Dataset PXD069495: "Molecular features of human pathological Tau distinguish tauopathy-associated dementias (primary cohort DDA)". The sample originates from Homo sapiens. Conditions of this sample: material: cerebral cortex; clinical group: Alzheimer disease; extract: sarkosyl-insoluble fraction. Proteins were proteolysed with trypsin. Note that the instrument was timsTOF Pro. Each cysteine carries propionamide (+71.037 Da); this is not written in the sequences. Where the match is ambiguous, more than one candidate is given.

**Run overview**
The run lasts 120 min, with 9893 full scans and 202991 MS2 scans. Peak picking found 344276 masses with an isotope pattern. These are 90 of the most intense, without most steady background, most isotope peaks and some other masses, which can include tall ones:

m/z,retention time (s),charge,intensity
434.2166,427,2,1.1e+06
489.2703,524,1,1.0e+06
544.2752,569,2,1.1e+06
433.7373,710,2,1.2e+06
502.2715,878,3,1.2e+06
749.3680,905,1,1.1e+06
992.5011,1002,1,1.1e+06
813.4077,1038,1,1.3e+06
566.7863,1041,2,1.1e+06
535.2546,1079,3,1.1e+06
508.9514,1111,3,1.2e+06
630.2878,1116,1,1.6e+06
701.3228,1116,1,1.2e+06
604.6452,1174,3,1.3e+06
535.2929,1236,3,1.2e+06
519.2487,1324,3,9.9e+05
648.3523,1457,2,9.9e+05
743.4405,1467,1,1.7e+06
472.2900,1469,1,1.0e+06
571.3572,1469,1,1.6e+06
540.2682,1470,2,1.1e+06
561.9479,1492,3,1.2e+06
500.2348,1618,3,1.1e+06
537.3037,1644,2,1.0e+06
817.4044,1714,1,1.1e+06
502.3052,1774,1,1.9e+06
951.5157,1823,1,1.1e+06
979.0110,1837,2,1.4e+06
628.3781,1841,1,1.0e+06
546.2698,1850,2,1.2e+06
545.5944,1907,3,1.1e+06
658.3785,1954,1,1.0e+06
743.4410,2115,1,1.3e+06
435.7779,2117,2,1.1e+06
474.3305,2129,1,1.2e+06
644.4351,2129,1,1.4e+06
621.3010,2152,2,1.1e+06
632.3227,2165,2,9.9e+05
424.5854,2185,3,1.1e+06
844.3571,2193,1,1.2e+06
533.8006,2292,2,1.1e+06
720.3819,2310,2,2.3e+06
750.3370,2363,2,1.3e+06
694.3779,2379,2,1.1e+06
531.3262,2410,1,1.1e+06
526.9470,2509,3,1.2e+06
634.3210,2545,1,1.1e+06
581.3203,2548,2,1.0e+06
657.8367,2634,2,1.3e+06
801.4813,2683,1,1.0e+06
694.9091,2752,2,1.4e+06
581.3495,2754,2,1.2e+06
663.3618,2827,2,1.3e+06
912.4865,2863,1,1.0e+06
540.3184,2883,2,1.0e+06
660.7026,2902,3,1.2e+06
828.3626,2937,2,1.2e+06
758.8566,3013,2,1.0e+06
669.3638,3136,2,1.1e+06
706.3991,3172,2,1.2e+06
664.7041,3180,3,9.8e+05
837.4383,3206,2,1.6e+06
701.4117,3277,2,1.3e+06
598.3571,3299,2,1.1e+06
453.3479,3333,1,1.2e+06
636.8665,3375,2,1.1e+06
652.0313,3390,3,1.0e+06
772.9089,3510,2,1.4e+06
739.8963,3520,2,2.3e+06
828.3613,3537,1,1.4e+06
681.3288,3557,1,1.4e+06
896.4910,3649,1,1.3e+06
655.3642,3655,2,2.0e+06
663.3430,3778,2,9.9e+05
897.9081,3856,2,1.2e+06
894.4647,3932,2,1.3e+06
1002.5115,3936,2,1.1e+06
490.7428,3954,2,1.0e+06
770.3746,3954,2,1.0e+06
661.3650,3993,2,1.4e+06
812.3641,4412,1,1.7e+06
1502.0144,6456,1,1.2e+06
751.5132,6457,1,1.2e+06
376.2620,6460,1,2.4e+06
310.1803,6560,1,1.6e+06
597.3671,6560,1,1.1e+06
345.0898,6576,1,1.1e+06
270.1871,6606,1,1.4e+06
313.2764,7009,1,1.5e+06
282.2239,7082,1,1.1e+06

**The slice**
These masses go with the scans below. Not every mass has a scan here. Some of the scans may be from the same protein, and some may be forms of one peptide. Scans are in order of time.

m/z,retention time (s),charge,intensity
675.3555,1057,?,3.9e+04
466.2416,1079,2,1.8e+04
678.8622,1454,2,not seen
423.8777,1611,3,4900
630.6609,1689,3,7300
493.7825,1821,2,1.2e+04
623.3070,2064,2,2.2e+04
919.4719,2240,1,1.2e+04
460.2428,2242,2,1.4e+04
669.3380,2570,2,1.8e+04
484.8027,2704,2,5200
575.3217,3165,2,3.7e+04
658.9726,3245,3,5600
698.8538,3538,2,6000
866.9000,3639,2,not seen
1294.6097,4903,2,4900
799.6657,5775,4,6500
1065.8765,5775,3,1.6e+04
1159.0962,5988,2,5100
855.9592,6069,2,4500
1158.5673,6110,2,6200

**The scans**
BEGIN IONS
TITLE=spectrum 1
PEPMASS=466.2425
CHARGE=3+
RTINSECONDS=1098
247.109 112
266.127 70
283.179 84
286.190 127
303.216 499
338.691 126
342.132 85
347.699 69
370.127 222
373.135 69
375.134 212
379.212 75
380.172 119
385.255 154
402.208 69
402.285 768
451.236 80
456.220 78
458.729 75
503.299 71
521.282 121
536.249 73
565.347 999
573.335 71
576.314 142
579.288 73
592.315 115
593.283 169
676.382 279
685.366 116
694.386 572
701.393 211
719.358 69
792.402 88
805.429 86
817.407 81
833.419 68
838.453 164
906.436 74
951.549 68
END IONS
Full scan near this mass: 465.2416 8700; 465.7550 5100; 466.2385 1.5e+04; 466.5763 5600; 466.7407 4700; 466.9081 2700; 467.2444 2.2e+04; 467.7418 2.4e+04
Call: ACAELHQNVNVK
Estimated confidence: 90%
Source protein: Vacuolar protein sorting-associated protein 35 (VPS35, Q96QK1)
Matched peaks: 573.335 [y5], 701.393 [y6 +Q], 838.453 [y7 +H], 576.314 [y10 2+ +AEL]

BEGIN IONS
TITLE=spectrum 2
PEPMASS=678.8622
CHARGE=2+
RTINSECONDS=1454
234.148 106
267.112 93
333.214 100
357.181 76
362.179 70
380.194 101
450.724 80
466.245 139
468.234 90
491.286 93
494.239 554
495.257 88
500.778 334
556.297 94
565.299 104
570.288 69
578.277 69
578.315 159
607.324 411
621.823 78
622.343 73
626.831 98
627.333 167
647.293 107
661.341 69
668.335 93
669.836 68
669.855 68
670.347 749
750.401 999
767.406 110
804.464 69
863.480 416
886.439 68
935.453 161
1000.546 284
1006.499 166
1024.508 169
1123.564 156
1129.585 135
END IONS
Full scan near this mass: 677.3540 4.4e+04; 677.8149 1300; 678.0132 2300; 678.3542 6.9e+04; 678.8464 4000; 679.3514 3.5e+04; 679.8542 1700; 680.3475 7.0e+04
Call: NLEHIATSSAVSK
Estimated confidence: 99%
Source protein: Vacuolar protein sorting-associated protein 35 (VPS35, Q96QK1)
Matched peaks: 234.148 [y2 +SK], 333.214 [y3 +V], 491.286 [y5 +SA], 578.315 [y6 +S], 750.401 [y8 +AT], 863.480 [y9 +I], 1000.546 [y10 +H], 500.778 [y10 2+], 1129.585 [y11 +E], 565.299 [y11 2+], 357.181 [b3 +NLE], 494.239 [b4 +H], 607.324 [b5 +I], 1024.508 [b10], 1123.564 [b11 +V], 556.297 [y11-H2O 2+], 661.341 [b6-NH3], 935.453 [b9-H2O], 468.234 [b9-H2O 2+], 1006.499 [b10-H2O], 466.245 [a4], 669.855 [precursor-H2O 2+], 670.347 [precursor-NH3 2+], 267.112 [internal EH], 380.194 [internal LEH]

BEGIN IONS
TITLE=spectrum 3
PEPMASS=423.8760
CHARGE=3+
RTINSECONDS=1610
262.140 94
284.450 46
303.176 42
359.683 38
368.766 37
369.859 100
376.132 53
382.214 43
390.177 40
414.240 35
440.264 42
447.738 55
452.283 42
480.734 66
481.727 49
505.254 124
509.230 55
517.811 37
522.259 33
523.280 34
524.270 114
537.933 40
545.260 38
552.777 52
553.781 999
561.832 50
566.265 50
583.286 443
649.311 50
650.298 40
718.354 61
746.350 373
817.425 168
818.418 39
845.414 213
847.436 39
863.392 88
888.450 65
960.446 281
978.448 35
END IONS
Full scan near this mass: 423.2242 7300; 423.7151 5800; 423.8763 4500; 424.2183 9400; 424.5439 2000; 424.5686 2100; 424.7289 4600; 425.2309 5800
Call: YPDRVDYVDK
Estimated confidence: 99%
Source protein: Vacuolar protein sorting-associated protein 35 (VPS35, Q96QK1)
Matched peaks: 262.140 [y2 +DK], 524.270 [y4 +YV], 447.738 [y7 2+ +RVD], 505.254 [y8 2+ +D], 553.781 [y9 2+ +P], 746.350 [b6], 545.260 [y9-NH3 2+], 718.354 [a6], 583.286 [internal PDRVD]

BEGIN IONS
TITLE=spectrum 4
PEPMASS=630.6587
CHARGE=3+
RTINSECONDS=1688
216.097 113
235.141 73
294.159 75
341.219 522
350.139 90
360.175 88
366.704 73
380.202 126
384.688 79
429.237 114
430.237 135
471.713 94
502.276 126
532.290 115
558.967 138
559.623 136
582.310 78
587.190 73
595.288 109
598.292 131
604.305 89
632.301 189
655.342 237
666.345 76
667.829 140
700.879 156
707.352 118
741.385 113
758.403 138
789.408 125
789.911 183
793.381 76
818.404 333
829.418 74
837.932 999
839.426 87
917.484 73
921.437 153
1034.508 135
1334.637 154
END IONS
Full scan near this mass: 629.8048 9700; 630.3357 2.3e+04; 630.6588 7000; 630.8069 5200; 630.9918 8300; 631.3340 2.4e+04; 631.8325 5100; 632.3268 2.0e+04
Call: SQPPVAHAGQVYGEQPPK
Estimated confidence: 90%
Source protein: Caskin-1 (CASKIN1, Q8WXD9)
Matched peaks: 341.219 [y3 +PPK], 235.141 [y4 2+ +Q], 655.342 [y6 +GE], 818.404 [y7 +Y], 789.408 [y15 2+], 837.932 [y16 2+ +P], 216.097 [b2 +SQ], 829.418 [y16-NH3 2+], 502.276 [internal PPVAH], 789.911 [y15 2+ M+1]

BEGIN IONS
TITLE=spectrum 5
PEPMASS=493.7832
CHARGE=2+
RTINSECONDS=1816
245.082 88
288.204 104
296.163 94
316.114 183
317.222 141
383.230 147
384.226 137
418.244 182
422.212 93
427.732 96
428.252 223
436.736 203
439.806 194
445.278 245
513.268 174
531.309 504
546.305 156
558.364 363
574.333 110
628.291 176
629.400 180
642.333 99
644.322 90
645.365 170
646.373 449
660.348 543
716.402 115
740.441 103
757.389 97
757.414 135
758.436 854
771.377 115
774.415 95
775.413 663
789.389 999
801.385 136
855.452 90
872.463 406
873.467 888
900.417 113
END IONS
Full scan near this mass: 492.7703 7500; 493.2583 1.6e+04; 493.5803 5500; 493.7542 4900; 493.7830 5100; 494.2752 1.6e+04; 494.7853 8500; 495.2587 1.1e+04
Call: LDEAIQAVK
Estimated confidence: 99%
Source protein: Vacuolar protein sorting-associated protein 35 (VPS35, Q96QK1)
Matched peaks: 317.222 [y3 +AVK], 445.278 [y4 +Q], 558.364 [y5 +I], 629.400 [y6 +A], 758.436 [y7 +E], 873.467 [y8 +D], 428.252 [y4-NH3], 740.441 [y7-H2O], 855.452 [y8-H2O], 316.114 [internal DEA], 384.226 [internal AIQA]

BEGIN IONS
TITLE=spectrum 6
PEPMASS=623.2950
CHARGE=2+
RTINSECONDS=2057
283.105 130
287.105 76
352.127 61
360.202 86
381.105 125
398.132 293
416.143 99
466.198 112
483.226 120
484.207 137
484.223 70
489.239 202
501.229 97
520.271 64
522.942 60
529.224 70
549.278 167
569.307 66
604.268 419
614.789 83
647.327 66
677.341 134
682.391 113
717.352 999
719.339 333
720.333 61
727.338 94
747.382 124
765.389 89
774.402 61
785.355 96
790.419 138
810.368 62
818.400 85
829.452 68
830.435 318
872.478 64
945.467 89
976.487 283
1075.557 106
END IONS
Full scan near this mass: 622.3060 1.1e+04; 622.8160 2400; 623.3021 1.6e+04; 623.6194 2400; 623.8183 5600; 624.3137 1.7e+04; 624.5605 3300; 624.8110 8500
Call: EGNDILDEANR
Estimated confidence: 99%
Source protein: Laminin subunit alpha-2 (LAMA2, P24043)
Matched peaks: 360.202 [y3 +ANR], 489.239 [y4 +E], 604.268 [y5 +D], 717.352 [y6 +L], 830.435 [y7 +I], 945.467 [y8 +D], 416.143 [b4], 529.224 [b5 +I], 283.105 [b3-H2O], 398.132 [b4-H2O], 501.229 [a5]

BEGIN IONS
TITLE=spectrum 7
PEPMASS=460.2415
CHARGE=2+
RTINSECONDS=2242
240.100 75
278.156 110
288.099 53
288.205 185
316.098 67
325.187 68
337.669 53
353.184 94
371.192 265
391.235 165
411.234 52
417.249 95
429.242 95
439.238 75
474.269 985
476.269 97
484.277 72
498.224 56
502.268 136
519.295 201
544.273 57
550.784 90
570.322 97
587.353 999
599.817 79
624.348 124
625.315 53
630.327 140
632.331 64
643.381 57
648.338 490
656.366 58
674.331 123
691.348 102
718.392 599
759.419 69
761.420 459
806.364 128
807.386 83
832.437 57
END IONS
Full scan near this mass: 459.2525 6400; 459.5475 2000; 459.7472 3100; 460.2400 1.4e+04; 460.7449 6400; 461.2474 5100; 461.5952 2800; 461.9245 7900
Call: SNMLGELR
Estimated confidence: 99%
Source protein: Vacuolar protein sorting-associated protein 35 (VPS35, Q96QK1)
Matched peaks: 288.205 [y2 +LR], 417.249 [y3 +E], 474.269 [y4 +G], 587.353 [y5 +L], 718.392 [y6 +M], 832.437 [y7 +N], 570.322 [y5-NH3], 316.098 [b3-NH3]

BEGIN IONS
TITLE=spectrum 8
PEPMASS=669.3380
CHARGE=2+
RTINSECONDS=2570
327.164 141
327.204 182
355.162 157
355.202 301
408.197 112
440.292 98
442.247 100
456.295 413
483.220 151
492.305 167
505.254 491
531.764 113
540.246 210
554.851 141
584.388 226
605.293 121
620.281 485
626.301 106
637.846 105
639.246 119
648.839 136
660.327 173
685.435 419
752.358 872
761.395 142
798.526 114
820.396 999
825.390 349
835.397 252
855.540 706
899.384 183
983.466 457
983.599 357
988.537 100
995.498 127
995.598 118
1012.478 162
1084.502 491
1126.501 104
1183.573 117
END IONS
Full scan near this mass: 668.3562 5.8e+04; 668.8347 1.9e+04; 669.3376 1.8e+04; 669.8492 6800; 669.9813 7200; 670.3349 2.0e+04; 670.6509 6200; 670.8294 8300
Call: GPVTYSIDGCVR
Estimated confidence: 99%
Source protein: Laminin subunit alpha-2 (LAMA2, P24043)
Matched peaks: 505.254 [y4], 620.281 [y5 +D], 820.396 [y7 +SI], 983.466 [y8 +Y], 1084.502 [y9 +T], 1183.573 [y10 +V], 355.202 [b4], 605.293 [b6 +YS], 327.204 [a4], 660.327 [precursor-H2O 2+]

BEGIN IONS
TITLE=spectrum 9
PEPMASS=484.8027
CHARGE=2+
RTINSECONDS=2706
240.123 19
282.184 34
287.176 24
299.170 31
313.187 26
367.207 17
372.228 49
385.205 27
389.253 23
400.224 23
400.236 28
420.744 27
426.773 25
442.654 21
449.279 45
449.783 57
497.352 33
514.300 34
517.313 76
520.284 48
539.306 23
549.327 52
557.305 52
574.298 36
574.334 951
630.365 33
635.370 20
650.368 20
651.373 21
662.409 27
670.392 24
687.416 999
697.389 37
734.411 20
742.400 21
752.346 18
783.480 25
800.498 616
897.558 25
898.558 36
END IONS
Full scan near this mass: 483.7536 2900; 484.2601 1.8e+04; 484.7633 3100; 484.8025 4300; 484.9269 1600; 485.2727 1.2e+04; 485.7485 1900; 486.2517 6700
Call: APLIGQLTR
Estimated confidence: 99%
Source protein: Laminin subunit alpha-2 (LAMA2, P24043)
Matched peaks: 389.253 [y3 +LTR], 517.313 [y4 +Q], 574.334 [y5 +G], 687.416 [y6 +I], 800.498 [y7 +L], 897.558 [y8 +P], 449.279 [y8 2+], 282.184 [b3 +APL], 372.228 [y3-NH3], 557.305 [y5-NH3], 670.392 [y6-NH3], 783.480 [y7-NH3], 299.170 [internal IGQ], 400.224 [internal GQLT]

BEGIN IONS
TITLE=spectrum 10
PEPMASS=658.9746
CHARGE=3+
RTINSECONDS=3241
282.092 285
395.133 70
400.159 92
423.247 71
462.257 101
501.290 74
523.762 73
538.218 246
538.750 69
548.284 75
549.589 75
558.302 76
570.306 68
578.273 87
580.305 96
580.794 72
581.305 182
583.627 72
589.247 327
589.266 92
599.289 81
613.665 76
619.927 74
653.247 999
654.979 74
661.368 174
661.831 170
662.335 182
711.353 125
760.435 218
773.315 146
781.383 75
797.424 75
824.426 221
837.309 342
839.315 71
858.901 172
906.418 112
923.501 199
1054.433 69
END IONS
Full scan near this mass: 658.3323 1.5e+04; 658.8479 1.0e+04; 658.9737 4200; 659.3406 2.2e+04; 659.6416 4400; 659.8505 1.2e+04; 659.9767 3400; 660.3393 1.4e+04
Call: [+26.0157]-YPIEHGVVTNWDDM[+15.9949]EK
Estimated confidence: 25%
Lower-ranked matches: something unlisted [75%]
Source protein: Beta-actin-like protein 2 (ACTBL2, Q562R1), if the peptide is right
Matched peaks: 538.218 [y4], 653.247 [y5 +D], 839.315 [y6 +W], 1054.433 [y8 +TN], 661.831 [b11 2+], 589.247 [y5-CH4SO], 662.335 [b11 2+ M+1]

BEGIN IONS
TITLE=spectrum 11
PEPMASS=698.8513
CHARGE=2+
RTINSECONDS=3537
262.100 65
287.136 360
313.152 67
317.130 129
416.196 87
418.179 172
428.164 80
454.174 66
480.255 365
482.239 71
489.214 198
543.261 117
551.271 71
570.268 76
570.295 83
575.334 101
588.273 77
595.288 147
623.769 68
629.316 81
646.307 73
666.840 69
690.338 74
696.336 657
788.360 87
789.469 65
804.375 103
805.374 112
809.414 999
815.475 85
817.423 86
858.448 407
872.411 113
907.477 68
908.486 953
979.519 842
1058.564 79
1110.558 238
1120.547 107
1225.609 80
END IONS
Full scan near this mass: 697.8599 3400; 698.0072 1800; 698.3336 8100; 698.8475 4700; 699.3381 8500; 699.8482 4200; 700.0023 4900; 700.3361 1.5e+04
Call: ATNMAVITDFSAR
Estimated confidence: 99%
Source protein: Vacuolar protein sorting-associated protein 51 homolog (VPS51, Q9UID3)
Matched peaks: 480.255 [y4], 595.288 [y5 +D], 696.336 [y6 +T], 809.414 [y7 +I], 908.486 [y8 +V], 979.519 [y9 +A], 1110.558 [y10 +M], 287.136 [b3 +ATN], 418.179 [b4 +M], 489.214 [b5 +A], 588.273 [b6 +V], 570.268 [b6-H2O], 690.338 [precursor-NH3 2+], 317.130 [internal NMA], 416.196 [internal NMAV]

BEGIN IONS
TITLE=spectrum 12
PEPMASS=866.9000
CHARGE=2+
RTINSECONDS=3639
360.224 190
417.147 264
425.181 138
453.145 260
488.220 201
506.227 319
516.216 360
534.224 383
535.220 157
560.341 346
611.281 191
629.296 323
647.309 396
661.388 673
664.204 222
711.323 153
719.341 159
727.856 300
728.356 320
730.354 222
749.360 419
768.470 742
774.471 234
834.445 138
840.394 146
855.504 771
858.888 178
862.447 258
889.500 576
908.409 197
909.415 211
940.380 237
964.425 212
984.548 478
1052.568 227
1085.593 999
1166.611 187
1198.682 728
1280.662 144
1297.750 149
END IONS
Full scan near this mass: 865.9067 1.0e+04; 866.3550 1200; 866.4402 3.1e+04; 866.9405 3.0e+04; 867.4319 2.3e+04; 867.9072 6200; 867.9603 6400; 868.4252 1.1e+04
Call: DYCNNYDLTSLNVK
Estimated confidence: 99%
Source protein: Caskin-1 (CASKIN1, Q8WXD9)
Matched peaks: 360.224 [y3 +NVK], 560.341 [y5 +SL], 661.388 [y6 +T], 774.471 [y7 +L], 889.500 [y8 +D], 1052.568 [y9 +Y], 1166.611 [y10 +N], 1280.662 [y11 +N], 727.856 [y12 2+ +C], 453.145 [b3 +DYC], 719.341 [y12-NH3 2+], 664.204 [b5-NH3], 506.227 [internal NYDL], 728.356 [y12 2+ M+1]
Probably mixed in: EASM[+15.9949]VITESPAALQLR, charge 2, m/z 866.45; its peaks: 534.224 [b5], 647.309 [b6], 768.470 [y7], 855.504 [y8], 964.425 [b9], 984.548 [y9], 1085.593 [y10], 1198.682 [y11], 1297.750 [y12]

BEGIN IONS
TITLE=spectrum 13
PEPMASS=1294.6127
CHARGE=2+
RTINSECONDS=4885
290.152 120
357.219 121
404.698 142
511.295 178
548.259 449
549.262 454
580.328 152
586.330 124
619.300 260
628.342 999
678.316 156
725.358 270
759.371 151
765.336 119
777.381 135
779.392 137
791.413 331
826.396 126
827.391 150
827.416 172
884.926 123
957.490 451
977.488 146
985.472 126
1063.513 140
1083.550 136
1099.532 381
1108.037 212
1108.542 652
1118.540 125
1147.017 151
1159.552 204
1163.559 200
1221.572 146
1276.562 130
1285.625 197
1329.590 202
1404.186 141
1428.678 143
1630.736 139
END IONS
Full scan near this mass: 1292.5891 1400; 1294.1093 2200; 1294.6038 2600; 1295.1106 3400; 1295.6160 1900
Call: DLYANTVLSGGSTMYPGIADRMQK
Estimated confidence: 60%
Lower-ranked matches: something unlisted [40%]
Source protein: Beta-actin-like protein 2 (ACTBL2, Q562R1), if the peptide is right
Matched peaks: 1063.513 [y20 2+], 678.316 [b6], 777.381 [b7 +V], 977.488 [b9 +LS], 1221.572 [b23 2+], 759.371 [b7-H2O], 1285.625 [precursor-H2O 2+]

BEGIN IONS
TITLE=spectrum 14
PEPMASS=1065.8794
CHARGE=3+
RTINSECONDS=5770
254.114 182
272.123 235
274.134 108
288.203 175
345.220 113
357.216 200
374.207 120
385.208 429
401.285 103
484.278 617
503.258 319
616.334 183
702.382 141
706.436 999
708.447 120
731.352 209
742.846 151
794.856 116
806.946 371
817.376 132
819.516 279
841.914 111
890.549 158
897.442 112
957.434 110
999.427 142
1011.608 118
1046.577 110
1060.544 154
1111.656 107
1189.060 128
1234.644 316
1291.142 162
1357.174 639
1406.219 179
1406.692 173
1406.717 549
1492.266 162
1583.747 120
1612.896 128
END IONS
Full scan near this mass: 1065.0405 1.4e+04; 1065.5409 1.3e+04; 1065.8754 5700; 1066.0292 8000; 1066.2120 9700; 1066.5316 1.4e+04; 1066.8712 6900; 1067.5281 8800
Call: TTGIVMDSGDGVTHIVPIYEGYALPHAILR
Estimated confidence: 90%
Source protein: Beta-actin-like protein 2 (ACTBL2, Q562R1)
Matched peaks: 288.203 [y2 +LR], 401.285 [y3 +I], 706.436 [y6 +PHA], 819.516 [y7 +L], 890.549 [y8 +A], 1612.896 [y14], 806.946 [y14 2+], 742.846 [b15 2+], 1583.747 [b16 +V], 897.442 [b18 2+ +PI], 1189.060 [b23 2+], 272.123 [internal DGV], 374.207 [internal PIY]

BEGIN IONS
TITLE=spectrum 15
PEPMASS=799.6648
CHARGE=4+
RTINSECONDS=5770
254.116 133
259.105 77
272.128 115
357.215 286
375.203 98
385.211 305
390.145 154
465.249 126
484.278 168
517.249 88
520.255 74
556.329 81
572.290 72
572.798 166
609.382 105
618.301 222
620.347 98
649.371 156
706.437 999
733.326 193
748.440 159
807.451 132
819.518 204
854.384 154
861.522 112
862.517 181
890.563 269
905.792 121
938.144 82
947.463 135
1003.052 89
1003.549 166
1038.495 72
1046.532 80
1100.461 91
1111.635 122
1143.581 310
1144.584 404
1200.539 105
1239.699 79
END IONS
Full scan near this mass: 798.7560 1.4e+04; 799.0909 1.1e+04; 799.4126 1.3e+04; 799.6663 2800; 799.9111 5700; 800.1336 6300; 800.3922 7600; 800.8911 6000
Same neutral mass as scan 14, at another charge and at about the same time. Recurring here: that scan's y6, y7 and y8.
Call: TTGIVMDSGDGVTHIVPIYEGYALPHAILR
Estimated confidence: 60%
Lower-ranked matches: something unlisted [40%]
Source protein: Beta-actin-like protein 2 (ACTBL2, Q562R1), if the peptide is right
Matched peaks: 609.382 [y5], 706.437 [y6 +P], 819.518 [y7 +L], 890.563 [y8 +A], 1239.699 [y11 +EGY], 620.347 [y11 2+]
Probably mixed in: NSGMPPGAAAIAVLPVTLDTPMNR, charge 3, m/z 798.42; its peaks: 259.105 [b3], 390.145 [b4], 618.301 [y5], 733.326 [y6], 854.384 [b10], 947.463 [y8], 1046.532 [y9], 1143.581 [y10]

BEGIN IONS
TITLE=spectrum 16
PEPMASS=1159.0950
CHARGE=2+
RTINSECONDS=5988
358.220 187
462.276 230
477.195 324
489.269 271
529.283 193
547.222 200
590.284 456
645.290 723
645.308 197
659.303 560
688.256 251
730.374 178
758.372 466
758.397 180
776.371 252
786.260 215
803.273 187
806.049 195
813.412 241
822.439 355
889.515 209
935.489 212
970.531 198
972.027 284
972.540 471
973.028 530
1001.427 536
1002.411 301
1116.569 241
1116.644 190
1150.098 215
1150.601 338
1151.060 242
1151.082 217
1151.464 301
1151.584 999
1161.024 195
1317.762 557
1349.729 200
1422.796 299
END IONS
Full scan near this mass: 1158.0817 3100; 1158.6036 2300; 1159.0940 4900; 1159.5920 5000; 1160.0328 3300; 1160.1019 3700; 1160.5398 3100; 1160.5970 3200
Call: QDMPSEDVVSLQVSLINLAMK
Estimated confidence: 90%
Source protein: Vacuolar protein sorting-associated protein 35 (VPS35, Q96QK1)
Matched peaks: 462.276 [y4], 889.515 [y8], 1116.644 [y10 +QV], 972.027 [y18 2+], 688.256 [b6], 803.273 [b7 +D], 1001.427 [b9 +VV], 786.260 [b7-NH3], 1150.098 [precursor-H2O 2+], 1150.601 [precursor-NH3 2+]

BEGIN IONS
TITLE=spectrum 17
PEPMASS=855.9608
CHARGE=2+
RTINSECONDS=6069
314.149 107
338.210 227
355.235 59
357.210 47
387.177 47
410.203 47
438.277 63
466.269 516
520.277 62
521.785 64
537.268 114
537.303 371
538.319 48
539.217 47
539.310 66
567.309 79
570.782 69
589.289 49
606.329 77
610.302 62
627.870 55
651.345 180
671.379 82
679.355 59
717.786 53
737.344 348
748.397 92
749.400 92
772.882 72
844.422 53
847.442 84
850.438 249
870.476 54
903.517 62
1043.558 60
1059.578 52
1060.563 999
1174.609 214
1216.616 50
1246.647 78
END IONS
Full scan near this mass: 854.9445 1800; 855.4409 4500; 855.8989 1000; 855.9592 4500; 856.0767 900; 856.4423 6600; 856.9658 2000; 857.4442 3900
Call: unknown

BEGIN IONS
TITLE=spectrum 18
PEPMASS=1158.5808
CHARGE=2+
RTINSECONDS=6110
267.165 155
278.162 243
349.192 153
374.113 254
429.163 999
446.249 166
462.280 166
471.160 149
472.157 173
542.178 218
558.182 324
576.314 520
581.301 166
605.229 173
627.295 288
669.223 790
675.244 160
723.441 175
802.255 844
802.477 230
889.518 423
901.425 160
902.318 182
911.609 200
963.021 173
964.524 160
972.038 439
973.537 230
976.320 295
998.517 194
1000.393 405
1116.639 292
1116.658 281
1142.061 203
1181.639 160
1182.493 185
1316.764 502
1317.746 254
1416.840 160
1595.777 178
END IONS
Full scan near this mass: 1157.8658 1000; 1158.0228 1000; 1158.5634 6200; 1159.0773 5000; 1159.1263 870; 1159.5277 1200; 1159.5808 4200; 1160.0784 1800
Relative to scan 16, the neutral mass is about 1.03 Da lighter. Shared peaks include scan 16's y4, y8, y10 and y18 2+. Moved by the same mass: scan 16's b7 to 802.255, b9 to 1000.393.
Call: [-17.0265]-QDM[+15.9949]PSEDVVSLQVSLINLAMK
Estimated confidence: 99%
Source protein: Vacuolar protein sorting-associated protein 35 (VPS35, Q96QK1)
Matched peaks: 349.192 [y3 +AMK], 462.280 [y4 +L], 576.314 [y5 +N], 802.477 [y7 +LI], 889.518 [y8 +S], 1116.639 [y10 +QV], 1316.764 [y12 +SL], 972.038 [y18 2+], 471.160 [b4], 558.182 [b5 +S], 802.255 [b7 +ED], 1000.393 [b9 +VV], 963.021 [y18-H2O 2+], 669.223 [b6-H2O], 1182.493 [b11-H2O], 429.163 [internal PSED], 627.295 [internal PSEDVV]

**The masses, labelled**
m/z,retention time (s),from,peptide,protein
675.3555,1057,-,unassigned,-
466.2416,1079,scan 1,ACAELHQNVNVK,VPS35
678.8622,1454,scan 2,NLEHIATSSAVSK,VPS35
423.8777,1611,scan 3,YPDRVDYVDK,VPS35
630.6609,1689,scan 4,SQPPVAHAGQVYGEQPPK,CASKIN1
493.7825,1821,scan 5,LDEAIQAVK,VPS35
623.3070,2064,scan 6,EGNDILDEANR,LAMA2
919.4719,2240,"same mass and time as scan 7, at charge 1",SNMLGELR,VPS35
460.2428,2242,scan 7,SNMLGELR,VPS35
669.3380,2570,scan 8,GPVTYSIDGCVR,LAMA2
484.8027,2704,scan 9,APLIGQLTR,LAMA2
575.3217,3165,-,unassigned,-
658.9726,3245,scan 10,[+26.0157]-YPIEHGVVTNWDDM[+15.9949]EK (only a guess),"ACTBL2, if the peptide is right"
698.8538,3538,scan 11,ATNMAVITDFSAR,VPS51
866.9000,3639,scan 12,DYCNNYDLTSLNVK,CASKIN1
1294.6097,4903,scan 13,DLYANTVLSGGSTMYPGIADRMQK (uncertain),"ACTBL2, if the peptide is right"
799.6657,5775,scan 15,TTGIVMDSGDGVTHIVPIYEGYALPHAILR (uncertain),"ACTBL2, if the peptide is right"
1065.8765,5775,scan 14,TTGIVMDSGDGVTHIVPIYEGYALPHAILR,ACTBL2
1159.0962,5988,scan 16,QDMPSEDVVSLQVSLINLAMK,VPS35
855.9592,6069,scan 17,unassigned,-
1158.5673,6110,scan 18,[-17.0265]-QDM[+15.9949]PSEDVVSLQVSLINLAMK,VPS35

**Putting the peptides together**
- Scans 1, 2, 3, 5, 7, 16 and 18: 6 peptides of Vacuolar protein sorting-associated protein 35 (VPS35, Q96QK1). These scans cover residues 16-24, 47-54, 285-296, 340-360, 362-371 and 384-396 of its 796 residues.
- Scans 4 and 12: 2 peptides of Caskin-1 (CASKIN1, Q8WXD9). These scans cover residues 291-304 and 446-463 of its 1431 residues.
- Scans 6, 8 and 9: 3 peptides of Laminin subunit alpha-2 (LAMA2, P24043). These scans cover residues 1293-1301, 1834-1844 and 2900-2911 of its 3122 residues.